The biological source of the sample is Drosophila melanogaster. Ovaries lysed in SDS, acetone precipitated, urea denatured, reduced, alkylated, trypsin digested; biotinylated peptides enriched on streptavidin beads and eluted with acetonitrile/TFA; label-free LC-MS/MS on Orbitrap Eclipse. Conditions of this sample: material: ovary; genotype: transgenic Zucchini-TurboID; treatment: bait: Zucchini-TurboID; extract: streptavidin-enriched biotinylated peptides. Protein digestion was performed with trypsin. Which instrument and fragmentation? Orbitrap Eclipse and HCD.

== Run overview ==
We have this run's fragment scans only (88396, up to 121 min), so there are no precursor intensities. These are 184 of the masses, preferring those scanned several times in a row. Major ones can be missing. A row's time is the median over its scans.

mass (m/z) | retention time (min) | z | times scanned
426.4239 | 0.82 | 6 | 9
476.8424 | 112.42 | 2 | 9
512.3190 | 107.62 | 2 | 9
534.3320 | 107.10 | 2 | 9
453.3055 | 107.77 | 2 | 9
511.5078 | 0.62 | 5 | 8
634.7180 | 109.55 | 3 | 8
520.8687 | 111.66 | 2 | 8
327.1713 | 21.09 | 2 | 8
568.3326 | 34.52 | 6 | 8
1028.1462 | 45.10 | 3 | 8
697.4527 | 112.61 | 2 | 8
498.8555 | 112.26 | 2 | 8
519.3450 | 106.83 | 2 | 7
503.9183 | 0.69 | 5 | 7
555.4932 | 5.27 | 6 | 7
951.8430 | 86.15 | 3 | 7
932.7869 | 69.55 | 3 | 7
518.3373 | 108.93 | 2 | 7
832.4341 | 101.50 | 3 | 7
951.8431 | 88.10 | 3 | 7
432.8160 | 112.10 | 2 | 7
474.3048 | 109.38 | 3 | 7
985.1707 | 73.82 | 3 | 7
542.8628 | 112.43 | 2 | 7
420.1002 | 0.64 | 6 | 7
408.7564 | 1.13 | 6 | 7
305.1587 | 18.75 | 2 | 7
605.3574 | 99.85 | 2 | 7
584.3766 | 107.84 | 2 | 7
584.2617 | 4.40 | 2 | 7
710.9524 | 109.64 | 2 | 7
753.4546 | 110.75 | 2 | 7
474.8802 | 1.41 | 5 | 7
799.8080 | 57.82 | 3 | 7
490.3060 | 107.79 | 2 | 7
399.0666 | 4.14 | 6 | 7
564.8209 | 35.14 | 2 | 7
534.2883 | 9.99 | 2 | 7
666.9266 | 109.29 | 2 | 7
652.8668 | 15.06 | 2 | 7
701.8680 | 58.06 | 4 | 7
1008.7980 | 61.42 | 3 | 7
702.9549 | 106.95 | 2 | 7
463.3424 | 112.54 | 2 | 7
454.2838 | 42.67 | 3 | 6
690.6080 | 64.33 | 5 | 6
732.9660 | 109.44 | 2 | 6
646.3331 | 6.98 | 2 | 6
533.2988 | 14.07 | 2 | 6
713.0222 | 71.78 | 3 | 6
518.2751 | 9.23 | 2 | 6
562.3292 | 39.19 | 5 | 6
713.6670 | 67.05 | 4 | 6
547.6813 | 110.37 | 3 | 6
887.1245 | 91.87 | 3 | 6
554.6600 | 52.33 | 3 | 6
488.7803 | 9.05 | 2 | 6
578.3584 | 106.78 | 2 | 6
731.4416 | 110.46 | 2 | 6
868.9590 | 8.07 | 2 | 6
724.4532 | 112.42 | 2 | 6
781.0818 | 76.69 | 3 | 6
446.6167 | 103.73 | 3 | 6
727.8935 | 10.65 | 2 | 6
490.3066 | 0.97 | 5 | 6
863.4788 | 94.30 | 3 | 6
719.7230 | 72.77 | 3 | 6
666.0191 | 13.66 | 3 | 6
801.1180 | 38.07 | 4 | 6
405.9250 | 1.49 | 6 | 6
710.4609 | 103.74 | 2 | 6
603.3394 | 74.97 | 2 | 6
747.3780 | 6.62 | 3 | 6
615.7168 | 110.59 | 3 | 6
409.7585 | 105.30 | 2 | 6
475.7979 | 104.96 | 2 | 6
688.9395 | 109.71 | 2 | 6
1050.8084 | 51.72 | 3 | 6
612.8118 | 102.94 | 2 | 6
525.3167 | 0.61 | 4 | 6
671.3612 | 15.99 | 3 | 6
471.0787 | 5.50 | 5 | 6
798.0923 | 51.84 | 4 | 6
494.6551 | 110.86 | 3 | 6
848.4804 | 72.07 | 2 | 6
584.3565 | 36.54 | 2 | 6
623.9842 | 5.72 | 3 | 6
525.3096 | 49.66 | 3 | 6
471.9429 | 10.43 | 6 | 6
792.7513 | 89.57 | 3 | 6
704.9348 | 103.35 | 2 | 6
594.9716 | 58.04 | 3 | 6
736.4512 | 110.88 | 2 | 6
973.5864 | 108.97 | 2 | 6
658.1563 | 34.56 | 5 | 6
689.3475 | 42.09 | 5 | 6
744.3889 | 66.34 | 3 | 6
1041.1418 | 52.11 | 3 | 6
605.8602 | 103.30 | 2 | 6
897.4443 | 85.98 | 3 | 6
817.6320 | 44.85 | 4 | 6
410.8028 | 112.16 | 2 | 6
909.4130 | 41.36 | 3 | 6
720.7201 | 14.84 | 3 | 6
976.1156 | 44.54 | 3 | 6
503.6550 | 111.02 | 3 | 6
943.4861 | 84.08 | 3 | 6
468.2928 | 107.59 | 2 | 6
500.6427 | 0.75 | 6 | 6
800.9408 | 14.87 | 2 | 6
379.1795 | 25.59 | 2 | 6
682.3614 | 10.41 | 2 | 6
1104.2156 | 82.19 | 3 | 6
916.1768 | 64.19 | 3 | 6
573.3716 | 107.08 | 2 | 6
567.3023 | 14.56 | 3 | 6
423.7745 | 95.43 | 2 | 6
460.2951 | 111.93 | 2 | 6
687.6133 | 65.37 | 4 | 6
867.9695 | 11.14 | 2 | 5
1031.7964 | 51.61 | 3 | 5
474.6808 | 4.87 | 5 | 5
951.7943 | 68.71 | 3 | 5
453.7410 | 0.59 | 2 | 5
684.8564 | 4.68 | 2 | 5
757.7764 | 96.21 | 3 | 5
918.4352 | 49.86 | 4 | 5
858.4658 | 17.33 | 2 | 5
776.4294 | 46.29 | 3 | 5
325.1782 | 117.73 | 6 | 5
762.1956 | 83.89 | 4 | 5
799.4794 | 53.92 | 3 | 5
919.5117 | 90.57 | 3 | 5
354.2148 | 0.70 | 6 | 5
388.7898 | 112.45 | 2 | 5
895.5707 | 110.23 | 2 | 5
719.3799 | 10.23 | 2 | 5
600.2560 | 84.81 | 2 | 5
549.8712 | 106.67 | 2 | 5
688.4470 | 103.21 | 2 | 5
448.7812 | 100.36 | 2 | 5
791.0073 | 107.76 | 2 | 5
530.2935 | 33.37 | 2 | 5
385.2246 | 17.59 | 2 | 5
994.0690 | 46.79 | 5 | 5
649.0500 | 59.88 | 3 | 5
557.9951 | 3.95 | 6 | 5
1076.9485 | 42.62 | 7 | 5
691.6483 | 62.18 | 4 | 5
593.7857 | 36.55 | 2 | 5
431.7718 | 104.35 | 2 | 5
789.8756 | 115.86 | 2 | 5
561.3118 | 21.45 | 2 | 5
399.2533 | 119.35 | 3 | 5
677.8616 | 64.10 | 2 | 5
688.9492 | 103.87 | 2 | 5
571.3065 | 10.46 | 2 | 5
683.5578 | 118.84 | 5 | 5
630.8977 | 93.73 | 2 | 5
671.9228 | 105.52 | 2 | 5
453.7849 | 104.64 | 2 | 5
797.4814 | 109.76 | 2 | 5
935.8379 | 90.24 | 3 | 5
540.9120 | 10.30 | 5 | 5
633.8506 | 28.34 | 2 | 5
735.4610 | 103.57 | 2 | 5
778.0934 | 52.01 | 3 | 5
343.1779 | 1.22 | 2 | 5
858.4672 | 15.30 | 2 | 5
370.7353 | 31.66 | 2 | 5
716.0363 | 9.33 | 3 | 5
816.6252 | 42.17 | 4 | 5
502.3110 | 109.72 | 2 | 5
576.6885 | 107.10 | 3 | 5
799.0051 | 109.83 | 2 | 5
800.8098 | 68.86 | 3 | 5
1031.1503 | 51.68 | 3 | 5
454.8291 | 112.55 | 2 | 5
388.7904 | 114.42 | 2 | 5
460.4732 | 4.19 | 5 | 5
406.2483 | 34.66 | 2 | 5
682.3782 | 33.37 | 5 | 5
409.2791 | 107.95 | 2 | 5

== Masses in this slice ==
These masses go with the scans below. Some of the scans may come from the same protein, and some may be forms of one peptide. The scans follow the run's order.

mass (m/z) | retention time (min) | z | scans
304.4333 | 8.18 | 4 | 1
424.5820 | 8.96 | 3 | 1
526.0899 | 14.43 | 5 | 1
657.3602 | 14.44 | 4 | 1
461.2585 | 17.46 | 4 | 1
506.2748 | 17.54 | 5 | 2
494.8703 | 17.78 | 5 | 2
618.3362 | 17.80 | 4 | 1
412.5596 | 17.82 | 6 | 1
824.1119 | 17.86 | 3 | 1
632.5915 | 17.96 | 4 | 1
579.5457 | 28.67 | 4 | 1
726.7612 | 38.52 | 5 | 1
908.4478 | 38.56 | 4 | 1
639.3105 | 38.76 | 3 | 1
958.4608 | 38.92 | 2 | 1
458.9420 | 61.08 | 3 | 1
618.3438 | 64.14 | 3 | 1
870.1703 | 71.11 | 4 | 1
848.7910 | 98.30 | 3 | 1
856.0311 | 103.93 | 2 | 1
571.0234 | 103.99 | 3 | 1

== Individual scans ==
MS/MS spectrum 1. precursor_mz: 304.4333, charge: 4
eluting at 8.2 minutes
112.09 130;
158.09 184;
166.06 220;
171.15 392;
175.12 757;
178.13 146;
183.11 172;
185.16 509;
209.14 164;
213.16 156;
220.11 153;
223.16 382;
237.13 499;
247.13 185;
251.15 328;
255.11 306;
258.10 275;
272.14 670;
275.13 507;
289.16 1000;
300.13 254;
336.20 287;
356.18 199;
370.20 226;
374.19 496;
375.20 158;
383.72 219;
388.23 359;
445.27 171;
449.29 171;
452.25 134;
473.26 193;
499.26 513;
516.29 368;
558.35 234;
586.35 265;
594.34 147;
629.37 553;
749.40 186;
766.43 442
Candidate peptides: {"LVVHHIQVNR": "high"}
Fragment annotation:
- y1, 175.12
- y2, 289.16
- y3, 388.23
- y4, 516.29
- y5, 629.37
- y6, 766.43
- y6++, 383.72
- y7++, 452.25
- b2, 213.16
- b4, 449.29
- b5, 586.35
- y1-NH3, 158.09
- y2-NH3, 272.14
- y4-NH3, 499.26
- y6-NH3, 749.40
- y6-NH3++, 375.20
- a2, 185.16
- a5, 558.35
- int. VH-CO, 209.14
- int. HI-CO, 223.16
- int. VH, 237.13
- int. HH-CO, 247.13
- int. HI, 251.15
- int. HH, 275.13
- int. VVH, 336.20
- int. VHH, 374.19
- int. VVHH, 473.26
- R-NH3 immonium, 112.09

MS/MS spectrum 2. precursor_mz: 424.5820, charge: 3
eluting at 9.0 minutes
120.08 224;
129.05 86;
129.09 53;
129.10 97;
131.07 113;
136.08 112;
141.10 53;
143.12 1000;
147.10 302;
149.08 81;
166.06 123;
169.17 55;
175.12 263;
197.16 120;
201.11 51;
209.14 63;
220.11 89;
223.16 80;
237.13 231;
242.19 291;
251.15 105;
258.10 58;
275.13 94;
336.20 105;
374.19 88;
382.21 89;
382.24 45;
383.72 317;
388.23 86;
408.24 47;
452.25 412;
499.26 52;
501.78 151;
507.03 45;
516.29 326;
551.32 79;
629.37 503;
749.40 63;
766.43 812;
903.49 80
Compared with scan 1, the neutral mass is about 57.02 Da heavier. The peaks in common include that scan's y1, y3, y4, y5, y6, y6++ and y7++.
Candidate peptides: {"[Carbamidomethyl]-LVVHHIQVNR": "fairly high"}
Fragment annotation:
- y1, 175.12
- y3, 388.23
- y4, 516.29
- y5, 629.37
- y6, 766.43
- y6++, 383.72
- y7, 903.49
- y7++, 452.25
- y8++, 501.78
- y9++, 551.32
- y4-NH3, 499.26
- y6-NH3, 749.40
- a1, 143.12
- a2, 242.19
- int. VH-CO, 209.14
- int. HI-CO, 223.16
- int. VH, 237.13
- int. HI, 251.15
- int. HH, 275.13
- int. VVH, 336.20
- int. VHH, 374.19

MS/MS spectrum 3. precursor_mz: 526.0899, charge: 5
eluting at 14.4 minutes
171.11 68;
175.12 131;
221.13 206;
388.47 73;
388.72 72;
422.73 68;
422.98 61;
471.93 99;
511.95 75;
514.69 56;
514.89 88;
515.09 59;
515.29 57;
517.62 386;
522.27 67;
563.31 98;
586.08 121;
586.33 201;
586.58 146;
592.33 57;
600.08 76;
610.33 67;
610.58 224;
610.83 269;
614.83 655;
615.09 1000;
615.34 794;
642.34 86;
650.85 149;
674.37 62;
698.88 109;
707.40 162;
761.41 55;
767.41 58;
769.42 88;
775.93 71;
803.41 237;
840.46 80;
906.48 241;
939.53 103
Candidate peptides: {"GLDADRLVVHHIQVNRAQC[Carbamidomethyl]LRR": "fairly high"}
Fragment annotation:
- y1, 175.12
- y10++, 650.85
- y11++, 707.40
- y11+++, 471.93
- y12++, 775.93
- y12+++, 517.62
- y13+++, 563.31
- y21^5, 514.69
- b2, 171.11
- b8, 840.46
- b9, 939.53
- y10-NH3++, 642.34
- y11-NH3++, 698.88
- y12-NH3++, 767.41
- y21^5 isotope, 514.89
- y21^5 2nd isotope, 515.09
- y21^5 3rd isotope, 515.29

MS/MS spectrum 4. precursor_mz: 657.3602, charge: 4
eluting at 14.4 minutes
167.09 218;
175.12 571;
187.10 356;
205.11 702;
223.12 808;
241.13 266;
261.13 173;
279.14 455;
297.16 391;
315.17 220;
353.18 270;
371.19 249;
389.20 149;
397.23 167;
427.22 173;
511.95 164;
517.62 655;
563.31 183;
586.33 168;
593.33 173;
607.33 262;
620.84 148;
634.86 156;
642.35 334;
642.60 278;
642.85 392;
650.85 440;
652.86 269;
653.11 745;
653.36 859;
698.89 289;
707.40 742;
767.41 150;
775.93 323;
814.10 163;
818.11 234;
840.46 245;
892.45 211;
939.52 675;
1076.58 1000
The same neutral mass as scan 3, in a different charge state and at about the same time. The peaks in common include scan 3's b8, b9, y1, y10++, y11++, y12++, y12+++ and y13+++.
Candidate peptides: {"GLDADRLVVHHIQVNRAQC[Carbamidomethyl]LRR": "fairly high"}
Fragment annotation:
- y1, 175.12
- y10++, 650.85
- y11++, 707.40
- y12++, 775.93
- y12+++, 517.62
- y13+++, 563.31
- b8, 840.46
- b9, 939.52
- b10, 1076.58
- b11++, 607.33
- b21+++, 818.11
- y11-NH3++, 698.89
- y12-NH3++, 767.41
- parent-H2O++++, 652.86
- parent-NH3++++, 653.11
- parent-NH3++++ isotope, 653.36

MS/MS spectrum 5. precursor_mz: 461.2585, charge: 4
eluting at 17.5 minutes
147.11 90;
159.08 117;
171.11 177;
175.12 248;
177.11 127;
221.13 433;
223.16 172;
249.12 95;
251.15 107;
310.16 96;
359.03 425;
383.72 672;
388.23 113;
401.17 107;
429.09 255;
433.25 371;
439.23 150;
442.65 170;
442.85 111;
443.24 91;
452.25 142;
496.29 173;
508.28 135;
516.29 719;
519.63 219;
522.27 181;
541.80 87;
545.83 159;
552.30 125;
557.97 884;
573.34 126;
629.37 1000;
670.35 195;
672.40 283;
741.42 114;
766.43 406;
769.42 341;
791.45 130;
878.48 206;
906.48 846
Compared with scan 2, this peptide measures about 570.28 Da heavier. The peaks in common include scan 2's y1, y3, y4, y5, y6, y6++ and y7++.
Candidate peptides: {"GLDADRLVVHHIQVNR": "high"}
Fragment annotation:
- y1, 175.12
- y3, 388.23
- y4, 516.29
- y5, 629.37
- y6, 766.43
- y6++, 383.72
- y7++, 452.25
- y13+++, 519.63
- y14+++, 557.97
- b2, 171.11
- int. HI-CO, 223.16
- int. HI, 251.15

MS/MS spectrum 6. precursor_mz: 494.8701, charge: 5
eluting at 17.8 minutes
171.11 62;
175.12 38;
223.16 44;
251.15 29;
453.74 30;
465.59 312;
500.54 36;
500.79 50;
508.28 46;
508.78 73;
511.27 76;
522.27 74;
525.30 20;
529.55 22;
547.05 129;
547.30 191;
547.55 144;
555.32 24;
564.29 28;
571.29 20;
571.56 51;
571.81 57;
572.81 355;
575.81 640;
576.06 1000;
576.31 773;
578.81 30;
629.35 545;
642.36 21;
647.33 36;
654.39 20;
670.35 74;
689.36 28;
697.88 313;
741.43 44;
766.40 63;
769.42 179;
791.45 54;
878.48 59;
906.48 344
Against scan 4, this peptide measures about 156.10 Da lighter. Recurring here: scan 4's y1. Moved by the same mass, divided by the ion's charge: scan 4's y10++ to 572.81 (y9++ here), y11++ to 629.35 (y10++ here), y12++ to 697.88 (y11++ here), y12+++ to 465.59 (y11+++ here), y13+++ to 511.27 (y12+++ here).
Candidate peptides: {"GLDADRLVVHHIQVNRAQC[Carbamidomethyl]LR": "fairly high"}
Fragment annotation:
- y1, 175.12
- y5, 647.33
- y8++, 508.78
- y9++, 572.81
- y10++, 629.35
- y11++, 697.88
- y11+++, 465.59
- y12++, 766.40
- y12+++, 511.27
- b2, 171.11
- y9-NH3++, 564.29
- y11-NH3++, 689.36

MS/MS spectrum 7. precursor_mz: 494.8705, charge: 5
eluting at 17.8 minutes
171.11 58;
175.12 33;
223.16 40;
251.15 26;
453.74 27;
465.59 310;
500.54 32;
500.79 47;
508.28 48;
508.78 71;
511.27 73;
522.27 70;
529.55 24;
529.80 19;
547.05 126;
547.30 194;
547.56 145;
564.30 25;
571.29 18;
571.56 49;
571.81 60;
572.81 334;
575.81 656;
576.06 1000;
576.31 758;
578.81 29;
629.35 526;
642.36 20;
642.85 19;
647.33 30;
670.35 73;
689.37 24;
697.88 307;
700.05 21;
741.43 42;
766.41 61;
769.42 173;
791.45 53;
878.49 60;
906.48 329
Same precursor as scan 6 and at about the same time. Shared peaks include scan 6's y5, y8++, y9++, y10++, y11++, y11+++, y12++ and y12+++.
Candidate peptides: {"GLDADRLVVHHIQVNRAQC[Carbamidomethyl]LR": "fairly high"}
Fragment annotation:
- y1, 175.12
- y5, 647.33
- y8++, 508.78
- y9++, 572.81
- y10++, 629.35
- y11++, 697.88
- y11+++, 465.59
- y12++, 766.41
- y12+++, 511.27
- b2, 171.11
- y9-NH3++, 564.30
- y11-NH3++, 689.37
- b10-H2O++, 529.80

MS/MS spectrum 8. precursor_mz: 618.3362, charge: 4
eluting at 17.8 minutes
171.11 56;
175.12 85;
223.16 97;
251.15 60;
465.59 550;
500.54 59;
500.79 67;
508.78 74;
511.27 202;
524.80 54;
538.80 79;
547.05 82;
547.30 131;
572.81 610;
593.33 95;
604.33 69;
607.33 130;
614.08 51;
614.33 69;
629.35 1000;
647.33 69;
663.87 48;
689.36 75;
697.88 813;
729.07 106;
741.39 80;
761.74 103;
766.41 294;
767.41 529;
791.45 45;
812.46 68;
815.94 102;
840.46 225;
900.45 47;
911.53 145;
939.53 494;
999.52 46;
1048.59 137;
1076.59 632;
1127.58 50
The same neutral mass as scan 7, in a different charge state and at about the same time. Recurring here: scan 7's y5, y8++, y9++, y10++, y11++, y11+++, y12++ and y12+++.
Candidate peptides: {"GLDADRLVVHHIQVNRAQC[Carbamidomethyl]LR": "high"}
Fragment annotation:
- y1, 175.12
- y5, 647.33
- y8++, 508.78
- y9++, 572.81
- y10++, 629.35
- y11++, 697.88
- y11+++, 465.59
- y12++, 766.41
- y12+++, 511.27
- y13++, 815.94
- y18+++, 729.07
- y18++++, 547.05
- y19+++, 767.41
- b2, 171.11
- b7, 741.39
- b8, 840.46
- b9, 939.53
- b10, 1076.59
- b10++, 538.80
- b11++, 607.33
- b12++, 663.87
- y7-NH3, 900.45
- y8-NH3, 999.52
- y9-NH3, 1127.58
- y11-NH3++, 689.36
- a8, 812.46
- a9, 911.53
- a10, 1048.59
- parent-NH3++++, 614.08
- int. HI-CO, 223.16
- int. HI, 251.15
- y18++++ isotope, 547.30
- parent-NH3++++ isotope, 614.33

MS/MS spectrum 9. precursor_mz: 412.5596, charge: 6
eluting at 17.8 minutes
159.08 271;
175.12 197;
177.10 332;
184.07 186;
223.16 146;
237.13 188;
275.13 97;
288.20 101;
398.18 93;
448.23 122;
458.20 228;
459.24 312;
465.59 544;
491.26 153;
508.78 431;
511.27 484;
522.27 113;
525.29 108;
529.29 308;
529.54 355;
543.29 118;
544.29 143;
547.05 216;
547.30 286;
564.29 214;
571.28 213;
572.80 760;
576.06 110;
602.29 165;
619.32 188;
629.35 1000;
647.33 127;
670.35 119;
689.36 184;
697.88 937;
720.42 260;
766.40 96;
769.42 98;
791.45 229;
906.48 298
The same neutral mass as scan 6, at another charge and at about the same time. Recurring here: that scan's y5, y8++, y9++, y10++, y11++, y11+++, y12++ and y12+++.
Candidate peptides: {"GLDADRLVVHHIQVNRAQC[Carbamidomethyl]LR": "high"}
Fragment annotation:
- y1, 175.12
- y2, 288.20
- y3, 448.23
- y5, 647.33
- y7++, 459.24
- y8++, 508.78
- y9++, 572.80
- y10++, 629.35
- y11++, 697.88
- y11+++, 465.59
- y12++, 766.40
- y12+++, 511.27
- y13+++, 544.29
- y9-NH3++, 564.29
- y11-NH3++, 689.36
- int. VH, 237.13
- int. HH, 275.13
- int. DADR, 458.20

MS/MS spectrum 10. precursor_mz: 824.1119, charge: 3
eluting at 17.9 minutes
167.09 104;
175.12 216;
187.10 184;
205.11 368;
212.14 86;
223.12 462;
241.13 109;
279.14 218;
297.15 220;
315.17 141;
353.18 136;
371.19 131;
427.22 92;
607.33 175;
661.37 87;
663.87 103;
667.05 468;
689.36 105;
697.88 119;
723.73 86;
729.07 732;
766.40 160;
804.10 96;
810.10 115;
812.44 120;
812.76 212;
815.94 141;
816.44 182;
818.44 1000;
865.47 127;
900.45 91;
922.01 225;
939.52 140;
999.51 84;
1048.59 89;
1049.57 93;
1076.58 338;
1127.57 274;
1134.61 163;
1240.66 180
The same neutral mass as scan 9, in a different charge state and at about the same time. Recurring here: scan 9's y1, y11++ and y12++.
Candidate peptides: {"GLDADRLVVHHIQVNRAQC[Carbamidomethyl]LR": "fairly high"}
Fragment annotation:
- y1, 175.12
- y11++, 697.88
- y12++, 766.40
- y13++, 815.94
- y14++, 865.47
- y15++, 922.01
- y18+++, 729.07
- b9, 939.52
- b10, 1076.58
- b11++, 607.33
- b12++, 663.87
- y7-NH3, 900.45
- y8-NH3, 999.51
- y9-NH3, 1127.57
- y10-NH3, 1240.66
- y11-NH3++, 689.36
- a10, 1048.59
- parent-NH3+++, 818.44
- y13++ isotope, 816.44

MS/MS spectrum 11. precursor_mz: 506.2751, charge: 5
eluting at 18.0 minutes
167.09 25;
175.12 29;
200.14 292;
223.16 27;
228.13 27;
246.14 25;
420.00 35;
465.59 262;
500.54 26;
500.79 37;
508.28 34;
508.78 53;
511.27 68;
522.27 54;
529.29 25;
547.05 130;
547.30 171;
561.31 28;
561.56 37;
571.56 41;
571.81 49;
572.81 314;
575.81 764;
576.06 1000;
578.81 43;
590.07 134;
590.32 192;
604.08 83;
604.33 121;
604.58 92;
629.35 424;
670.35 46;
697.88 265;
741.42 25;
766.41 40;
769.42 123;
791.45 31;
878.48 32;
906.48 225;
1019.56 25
Candidate peptides: {"[Carbamidomethyl]-GLDADRLVVHHIQVNRAQC[Carbamidomethyl]LR": "very low"}
Fragment annotation:
- y1, 175.12
- y8++, 508.78
- y9++, 572.81
- y10++, 629.35
- y11++, 697.88
- y11+++, 465.59
- y12++, 766.41
- y12+++, 511.27
- b2, 228.13
- a2, 200.14

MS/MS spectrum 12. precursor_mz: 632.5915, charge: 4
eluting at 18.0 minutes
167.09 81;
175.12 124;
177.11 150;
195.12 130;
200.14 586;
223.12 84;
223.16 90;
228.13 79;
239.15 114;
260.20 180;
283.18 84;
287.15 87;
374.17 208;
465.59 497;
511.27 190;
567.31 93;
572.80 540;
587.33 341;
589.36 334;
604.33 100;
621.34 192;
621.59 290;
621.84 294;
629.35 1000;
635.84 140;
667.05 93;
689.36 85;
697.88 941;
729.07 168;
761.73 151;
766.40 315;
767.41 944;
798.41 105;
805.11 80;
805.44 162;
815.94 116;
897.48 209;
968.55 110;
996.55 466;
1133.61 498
Relative to scan 7, the neutral mass is about 57.02 Da heavier. The peaks in common include that scan's y1, y9++, y10++, y11++, y11+++, y12++ and y12+++. Shifted by that mass: that scan's b2 to 228.13.
Candidate peptides: {"[Carbamidomethyl]-GLDADRLVVHHIQVNRAQC[Carbamidomethyl]LR": "medium"}
Fragment annotation:
- y1, 175.12
- y9++, 572.80
- y10++, 629.35
- y11++, 697.88
- y11+++, 465.59
- y12++, 766.40
- y12+++, 511.27
- y13++, 815.94
- y16+++, 667.05
- y18+++, 729.07
- y19+++, 767.41
- y20+++, 805.11
- b2, 228.13
- b7, 798.41
- b8, 897.48
- b9, 996.55
- b10, 1133.61
- b10++, 567.31
- b11++, 635.84
- y11-NH3++, 689.36
- a2, 200.14
- a9, 968.55
- y20+++ isotope, 805.44

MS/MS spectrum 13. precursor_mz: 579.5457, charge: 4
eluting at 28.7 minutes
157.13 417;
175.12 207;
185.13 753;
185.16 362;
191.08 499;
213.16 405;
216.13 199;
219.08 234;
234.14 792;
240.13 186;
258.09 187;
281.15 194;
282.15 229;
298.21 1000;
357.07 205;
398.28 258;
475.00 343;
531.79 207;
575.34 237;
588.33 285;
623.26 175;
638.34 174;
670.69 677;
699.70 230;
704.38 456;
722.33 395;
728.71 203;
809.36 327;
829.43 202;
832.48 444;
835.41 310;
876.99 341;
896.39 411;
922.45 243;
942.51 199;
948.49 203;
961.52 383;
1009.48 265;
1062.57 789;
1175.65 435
Candidate peptides: {"MSSPC[Carbamidomethyl]HVEVILTEKEELVSK": "high"}
Fragment annotation:
- y2, 234.14
- y5, 575.34
- y6, 704.38
- y7, 832.48
- y8, 961.52
- y9, 1062.57
- y9++, 531.79
- y10, 1175.65
- y10++, 588.33
- y15++, 876.99
- y16+++, 638.34
- y17+++, 670.69
- y18+++, 699.70
- y19+++, 728.71
- b2, 219.08
- y2-H2O, 216.13
- y16-NH3++, 948.49
- a2, 191.08
- int. VI-CO, 185.16
- int. VI, 213.16
- int. PC[Carbamidomethyl], 258.09
- int. PC[Carbamidomethyl]HVE, 623.26
- int. PC[Carbamidomethyl]HVEV, 722.33

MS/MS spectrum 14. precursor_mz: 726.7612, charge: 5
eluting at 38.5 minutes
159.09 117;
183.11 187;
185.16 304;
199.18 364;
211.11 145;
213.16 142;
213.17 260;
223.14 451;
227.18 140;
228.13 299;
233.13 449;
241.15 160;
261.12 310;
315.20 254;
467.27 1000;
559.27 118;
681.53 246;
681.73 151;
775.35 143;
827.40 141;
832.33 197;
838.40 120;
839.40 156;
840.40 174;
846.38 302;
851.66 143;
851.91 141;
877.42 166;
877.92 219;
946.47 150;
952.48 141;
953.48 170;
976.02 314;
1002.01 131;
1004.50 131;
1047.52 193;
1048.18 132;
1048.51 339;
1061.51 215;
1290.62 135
Candidate peptides: {"INPYMSSPC[Carbamidomethyl]HVEVILTEKEELVSKATDDEPAK": "fairly high"}
Fragment annotation:
- y3, 315.20
- y5, 559.27
- y7, 775.35
- y8, 846.38
- y10, 1061.51
- y18++, 1002.01
- y25+++, 946.47
- y27+++, 1004.50
- y28+++, 1048.18
- b2, 228.13
- b25+++, 952.48
- b2-NH3, 211.11
- y28+++ isotope, 1048.51

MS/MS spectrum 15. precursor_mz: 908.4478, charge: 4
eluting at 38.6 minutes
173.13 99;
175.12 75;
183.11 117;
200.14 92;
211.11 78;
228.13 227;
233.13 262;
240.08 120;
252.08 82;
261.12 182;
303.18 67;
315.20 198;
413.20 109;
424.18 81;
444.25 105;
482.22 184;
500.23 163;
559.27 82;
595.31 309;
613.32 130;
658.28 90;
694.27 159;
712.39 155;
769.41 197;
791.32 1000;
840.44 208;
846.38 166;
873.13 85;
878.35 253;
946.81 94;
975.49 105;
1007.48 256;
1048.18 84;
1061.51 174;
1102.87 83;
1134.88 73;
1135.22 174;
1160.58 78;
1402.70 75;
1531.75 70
Candidate peptides: {"INPYMSSPC[Carbamidomethyl]HVEVILTEKEELVSKATDDEPAK at M+1": "fairly high"}
Fragment annotation:
- y3, 315.20
- y4, 444.25
- y5, 559.27
- y8, 846.38
- y10, 1061.51
- y11, 1160.58
- y13, 1402.70
- y14, 1531.75
- y26+++, 975.49
- y28+++, 1048.18
- y30+++, 1134.88
- b2, 228.13
- b2-NH3, 211.11
- a2, 200.14
- y30+++ isotope, 1135.22

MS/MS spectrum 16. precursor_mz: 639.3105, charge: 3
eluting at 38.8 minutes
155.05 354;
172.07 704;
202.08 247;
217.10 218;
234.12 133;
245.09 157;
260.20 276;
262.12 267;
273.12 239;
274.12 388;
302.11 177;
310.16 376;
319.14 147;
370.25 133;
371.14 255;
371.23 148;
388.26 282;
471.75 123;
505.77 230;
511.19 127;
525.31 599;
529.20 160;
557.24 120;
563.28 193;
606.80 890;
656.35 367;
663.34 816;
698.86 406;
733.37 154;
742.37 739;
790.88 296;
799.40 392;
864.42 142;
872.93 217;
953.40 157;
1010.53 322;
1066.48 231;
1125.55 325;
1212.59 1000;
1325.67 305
Candidate peptides: {"GNFNSALSDK[Biotin]MHQLK": "fairly high"}
Fragment annotation:
- y2, 260.20
- y3, 388.26
- y4, 525.31
- y5, 656.35
- y6, 1010.53
- y6++, 505.77
- y7, 1125.55
- y7++, 563.28
- y8, 1212.59
- y8++, 606.80
- y9, 1325.67
- y9++, 663.34
- y10++, 698.86
- y11++, 742.37
- y12++, 799.40
- y13++, 872.93
- b2, 172.07
- b3, 319.14
- y3-H2O, 370.25
- y3-NH3, 371.23
- y11-H2O++, 733.37
- y12-NH3++, 790.88
- y13-NH3++, 864.42
- b2-NH3, 155.05
- b3-NH3, 302.11
- int. NS, 202.08
- int. NF-CO, 234.12
- int. NF, 262.12
- int. NSA, 273.12
- int. SDK[Biotin], 557.24

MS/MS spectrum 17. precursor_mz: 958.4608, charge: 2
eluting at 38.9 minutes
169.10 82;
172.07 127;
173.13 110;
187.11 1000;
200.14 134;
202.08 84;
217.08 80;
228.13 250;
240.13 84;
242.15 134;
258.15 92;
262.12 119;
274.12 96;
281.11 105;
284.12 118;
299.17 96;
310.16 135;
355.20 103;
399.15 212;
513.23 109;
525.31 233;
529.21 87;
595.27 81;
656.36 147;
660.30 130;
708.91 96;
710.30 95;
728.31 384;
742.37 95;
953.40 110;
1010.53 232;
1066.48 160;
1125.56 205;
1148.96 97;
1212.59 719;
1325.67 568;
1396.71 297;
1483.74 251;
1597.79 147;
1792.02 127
The same neutral mass as scan 16, in a different charge state and at about the same time. The peaks in common include that scan's b2, y4, y5, y6, y7, y8, y9 and y11++.
Candidate peptides: {"GNFNSALSDK[Biotin]MHQLK": "fairly high"}
Fragment annotation:
- y4, 525.31
- y5, 656.36
- y6, 1010.53
- y7, 1125.56
- y8, 1212.59
- y9, 1325.67
- y10, 1396.71
- y11, 1483.74
- y11++, 742.37
- y12, 1597.79
- b2, 172.07
- int. NS, 202.08
- int. QL, 242.15
- int. NF, 262.12

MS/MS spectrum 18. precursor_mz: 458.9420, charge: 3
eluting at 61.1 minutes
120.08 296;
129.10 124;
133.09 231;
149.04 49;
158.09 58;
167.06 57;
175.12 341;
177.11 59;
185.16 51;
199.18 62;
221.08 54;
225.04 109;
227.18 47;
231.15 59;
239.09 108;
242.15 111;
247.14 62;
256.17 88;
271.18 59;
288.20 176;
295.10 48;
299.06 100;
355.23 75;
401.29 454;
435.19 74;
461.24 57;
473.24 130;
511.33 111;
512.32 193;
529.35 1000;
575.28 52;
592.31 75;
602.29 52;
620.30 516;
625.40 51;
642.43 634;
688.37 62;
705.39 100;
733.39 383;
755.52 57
Candidate peptides: {"KSAE[Carbamidomethyl]FLLQLLR": "very low", "[Carbamidomethyl]-KSAEFLLQLLR": "very low", "K[Carbamidomethyl]SAEFLLQLLR": "very low"}
Fragment annotation under the best match:
- y1, 175.12
- y2, 288.20
- y3, 401.29
- y4, 529.35
- y5, 642.43
- y6, 755.52
- b4, 473.24
- b5, 620.30
- b6, 733.39
- y1-NH3, 158.09
- y2-NH3, 271.18
- y4-H2O, 511.33
- y4-NH3, 512.32
- y5-NH3, 625.40
- b5-H2O, 602.29
- a5, 592.31
- a6, 705.39
- int. LL-CO, 199.18
- int. LL, 227.18
- int. LQ, 242.15
- int. LLQ, 355.23
- F immonium, 120.08

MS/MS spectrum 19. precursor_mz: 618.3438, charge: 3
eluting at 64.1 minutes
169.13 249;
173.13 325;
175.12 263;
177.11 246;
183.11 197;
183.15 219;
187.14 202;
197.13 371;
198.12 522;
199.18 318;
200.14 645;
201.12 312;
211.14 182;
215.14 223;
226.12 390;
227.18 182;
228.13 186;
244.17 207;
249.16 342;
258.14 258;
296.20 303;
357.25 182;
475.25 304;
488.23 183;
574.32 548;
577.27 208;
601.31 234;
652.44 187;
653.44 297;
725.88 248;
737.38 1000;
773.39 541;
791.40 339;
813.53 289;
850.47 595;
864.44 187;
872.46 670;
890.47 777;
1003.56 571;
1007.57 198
Candidate peptides: {"[Gln->pyro-Glu]-QLASHGLTVLLYVEQAK": "fairly high"}
Fragment annotation:
- y4, 475.25
- y5, 574.32
- y6, 737.38
- y7, 850.47
- b6, 577.27
- b8, 791.40
- b9, 890.47
- b10, 1003.56
- y2-H2O, 200.14
- y2-NH3, 201.12
- b8-H2O, 773.39
- b9-H2O, 872.46
- a2, 197.13
- int. LT-CO, 187.14
- int. LL-CO, 199.18
- int. LT, 215.14
- int. LL, 227.18

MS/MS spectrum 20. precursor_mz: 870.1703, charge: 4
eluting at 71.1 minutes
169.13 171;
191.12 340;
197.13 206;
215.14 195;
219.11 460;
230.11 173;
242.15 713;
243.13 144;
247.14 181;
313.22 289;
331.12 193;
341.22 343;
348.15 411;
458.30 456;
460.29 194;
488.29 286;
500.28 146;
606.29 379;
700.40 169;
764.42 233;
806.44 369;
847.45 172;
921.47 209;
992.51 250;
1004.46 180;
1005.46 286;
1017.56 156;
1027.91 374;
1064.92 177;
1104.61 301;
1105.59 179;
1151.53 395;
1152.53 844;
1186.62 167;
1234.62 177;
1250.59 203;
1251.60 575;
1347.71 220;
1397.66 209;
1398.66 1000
Candidate peptides: not identified

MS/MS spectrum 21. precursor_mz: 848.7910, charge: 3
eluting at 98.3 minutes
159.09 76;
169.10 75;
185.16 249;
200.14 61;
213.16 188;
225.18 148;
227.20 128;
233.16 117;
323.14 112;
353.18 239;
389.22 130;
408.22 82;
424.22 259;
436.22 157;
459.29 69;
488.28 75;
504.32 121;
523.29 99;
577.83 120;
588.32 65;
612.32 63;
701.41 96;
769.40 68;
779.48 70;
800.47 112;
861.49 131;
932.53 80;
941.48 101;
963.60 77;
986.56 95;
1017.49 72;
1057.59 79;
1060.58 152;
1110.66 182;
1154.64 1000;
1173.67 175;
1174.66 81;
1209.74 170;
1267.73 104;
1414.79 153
Candidate peptides: {"VILGGGMC[Carbamidomethyl]AASLFIPAWVLYHIR": "fairly high"}
Fragment annotation:
- y4, 588.32
- y5, 701.41
- y6, 800.47
- y7, 986.56
- y8, 1057.59
- y9, 1154.64
- y9++, 577.83
- y10, 1267.73
- y11, 1414.79
- b2, 213.16
- b11, 1017.49
- a2, 185.16
- int. PA, 169.10
- W immonium, 159.09
Another precursor seems to contribute: IFQVVFALFKPFLK (2+, m/z 849.01): b3 389.22, b4 488.28, y4 504.32, y6 779.48, y8 963.60, y9 1110.66, y10 1209.74

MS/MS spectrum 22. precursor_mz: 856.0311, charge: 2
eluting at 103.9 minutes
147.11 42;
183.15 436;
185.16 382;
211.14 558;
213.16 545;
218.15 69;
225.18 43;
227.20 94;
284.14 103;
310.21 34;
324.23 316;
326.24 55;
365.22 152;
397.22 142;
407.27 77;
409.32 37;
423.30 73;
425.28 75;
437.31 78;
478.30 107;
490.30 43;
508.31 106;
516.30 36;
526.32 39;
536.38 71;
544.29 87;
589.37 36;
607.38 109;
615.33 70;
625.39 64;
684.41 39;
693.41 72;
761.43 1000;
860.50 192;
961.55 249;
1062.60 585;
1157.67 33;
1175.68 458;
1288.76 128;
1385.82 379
Candidate peptides: {"LVLPLLTTVPWLFAK": "high"}
Fragment annotation:
- y1, 147.11
- y2, 218.15
- y3, 365.22
- y4, 478.30
- y6, 761.43
- y7, 860.50
- y8, 961.55
- y9, 1062.60
- y10, 1175.68
- y11, 1288.76
- y12, 1385.82
- y12++, 693.41
- b2, 213.16
- b3, 326.24
- b4, 423.30
- b5, 536.38
- y10-H2O, 1157.67
- y12-H2O++, 684.41
- a2, 185.16
- int. LP-CO, 183.15
- int. LP, 211.14
- int. PW, 284.14
- int. VLP, 310.21
- int. LPL, 324.23
- int. PWL, 397.22
- int. PLLT, 425.28
- int. LPLL, 437.31
- int. PLLTT, 526.32
- int. PWLF, 544.29
- int. PWLFA, 615.33
- int. PLLTTV, 625.39

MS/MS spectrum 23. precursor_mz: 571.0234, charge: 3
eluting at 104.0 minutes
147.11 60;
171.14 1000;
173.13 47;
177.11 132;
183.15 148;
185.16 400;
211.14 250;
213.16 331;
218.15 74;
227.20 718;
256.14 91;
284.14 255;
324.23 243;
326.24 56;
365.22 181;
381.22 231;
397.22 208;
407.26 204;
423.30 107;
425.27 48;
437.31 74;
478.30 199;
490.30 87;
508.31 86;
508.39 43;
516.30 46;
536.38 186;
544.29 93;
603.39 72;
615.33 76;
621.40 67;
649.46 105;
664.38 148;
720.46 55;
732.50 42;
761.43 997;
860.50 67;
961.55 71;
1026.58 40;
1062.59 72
Same neutral mass as scan 22, at another charge and at about the same time. Recurring here: that scan's y1, y2, y3, y4, y6, y7, y8 and y9.
Candidate peptides: {"LVLPLLTTVPWLFAK": "high"}
Fragment annotation:
- y1, 147.11
- y2, 218.15
- y3, 365.22
- y4, 478.30
- y5, 664.38
- y6, 761.43
- y6++, 381.22
- y7, 860.50
- y8, 961.55
- y9, 1062.59
- b2, 213.16
- b3, 326.24
- b4, 423.30
- b5, 536.38
- b6, 649.46
- b7-H2O, 732.50
- a2, 185.16
- a5, 508.39
- int. LP-CO, 183.15
- int. LP, 211.14
- int. PW-CO, 256.14
- int. PW, 284.14
- int. LPL, 324.23
- int. PWL, 397.22
- int. PLLT, 425.27
- int. LPLL, 437.31
- int. PWLF, 544.29
- int. PWLFA, 615.33

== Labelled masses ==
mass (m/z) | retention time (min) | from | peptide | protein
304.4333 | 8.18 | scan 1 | LVVHHIQVNR | RpL17
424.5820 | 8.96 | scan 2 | [Carbamidomethyl]-LVVHHIQVNR | RpL17
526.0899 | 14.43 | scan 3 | GLDADRLVVHHIQVNRAQC[Carbamidomethyl]LRR | RpL17
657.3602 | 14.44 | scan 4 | GLDADRLVVHHIQVNRAQC[Carbamidomethyl]LRR | RpL17
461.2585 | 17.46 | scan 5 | GLDADRLVVHHIQVNR | RpL17
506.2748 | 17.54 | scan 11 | [Carbamidomethyl]-GLDADRLVVHHIQVNRAQC[Carbamidomethyl]LR (only a guess) | RpL17, if the peptide is right
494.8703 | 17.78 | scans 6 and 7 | GLDADRLVVHHIQVNRAQC[Carbamidomethyl]LR | RpL17
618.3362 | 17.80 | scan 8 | GLDADRLVVHHIQVNRAQC[Carbamidomethyl]LR | RpL17
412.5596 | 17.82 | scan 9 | GLDADRLVVHHIQVNRAQC[Carbamidomethyl]LR | RpL17
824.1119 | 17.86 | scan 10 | GLDADRLVVHHIQVNRAQC[Carbamidomethyl]LR | RpL17
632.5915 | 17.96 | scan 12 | [Carbamidomethyl]-GLDADRLVVHHIQVNRAQC[Carbamidomethyl]LR (uncertain) | RpL17, if the peptide is right
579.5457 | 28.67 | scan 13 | MSSPC[Carbamidomethyl]HVEVILTEKEELVSK | RpL17
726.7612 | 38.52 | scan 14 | INPYMSSPC[Carbamidomethyl]HVEVILTEKEELVSKATDDEPAK | RpL17
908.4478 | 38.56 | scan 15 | INPYMSSPC[Carbamidomethyl]HVEVILTEKEELVSKATDDEPAK at M+1 | RpL17
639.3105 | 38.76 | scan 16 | GNFNSALSDK[Biotin]MHQLK | Edc3
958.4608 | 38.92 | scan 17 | GNFNSALSDK[Biotin]MHQLK | Edc3
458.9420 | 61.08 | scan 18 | KSAE[Carbamidomethyl]FLLQLLR (only a guess) | RpL17, if the peptide is right
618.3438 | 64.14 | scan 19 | [Gln->pyro-Glu]-QLASHGLTVLLYVEQAK | Edc3
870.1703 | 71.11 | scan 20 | no label | -
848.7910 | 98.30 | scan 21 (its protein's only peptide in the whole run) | VILGGGMC[Carbamidomethyl]AASLFIPAWVLYHIR | COX8 (rests on one peptide)
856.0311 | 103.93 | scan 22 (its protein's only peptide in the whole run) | LVLPLLTTVPWLFAK | Ndg (rests on one peptide)
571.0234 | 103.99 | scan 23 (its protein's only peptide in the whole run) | LVLPLLTTVPWLFAK | Ndg (rests on one peptide)

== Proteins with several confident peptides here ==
- Scans 1, 2, 3, 4, 5, 6, 7, 8, 9, 10, 13, 14 and 15: 6 peptides of Large ribosomal subunit protein uL22 (RpL17, Q9W3W8). These scans cover residues 106-127 and 136-167 of its 186 residues. Scans 11, 12 and 18 may belong here too.
- Scans 16, 17 and 19: 2 peptides of Enhancer of mRNA-decapping protein 3 (Edc3, Q9VVI2). These scans cover residues 161-175 and 503-519 of its 680 residues.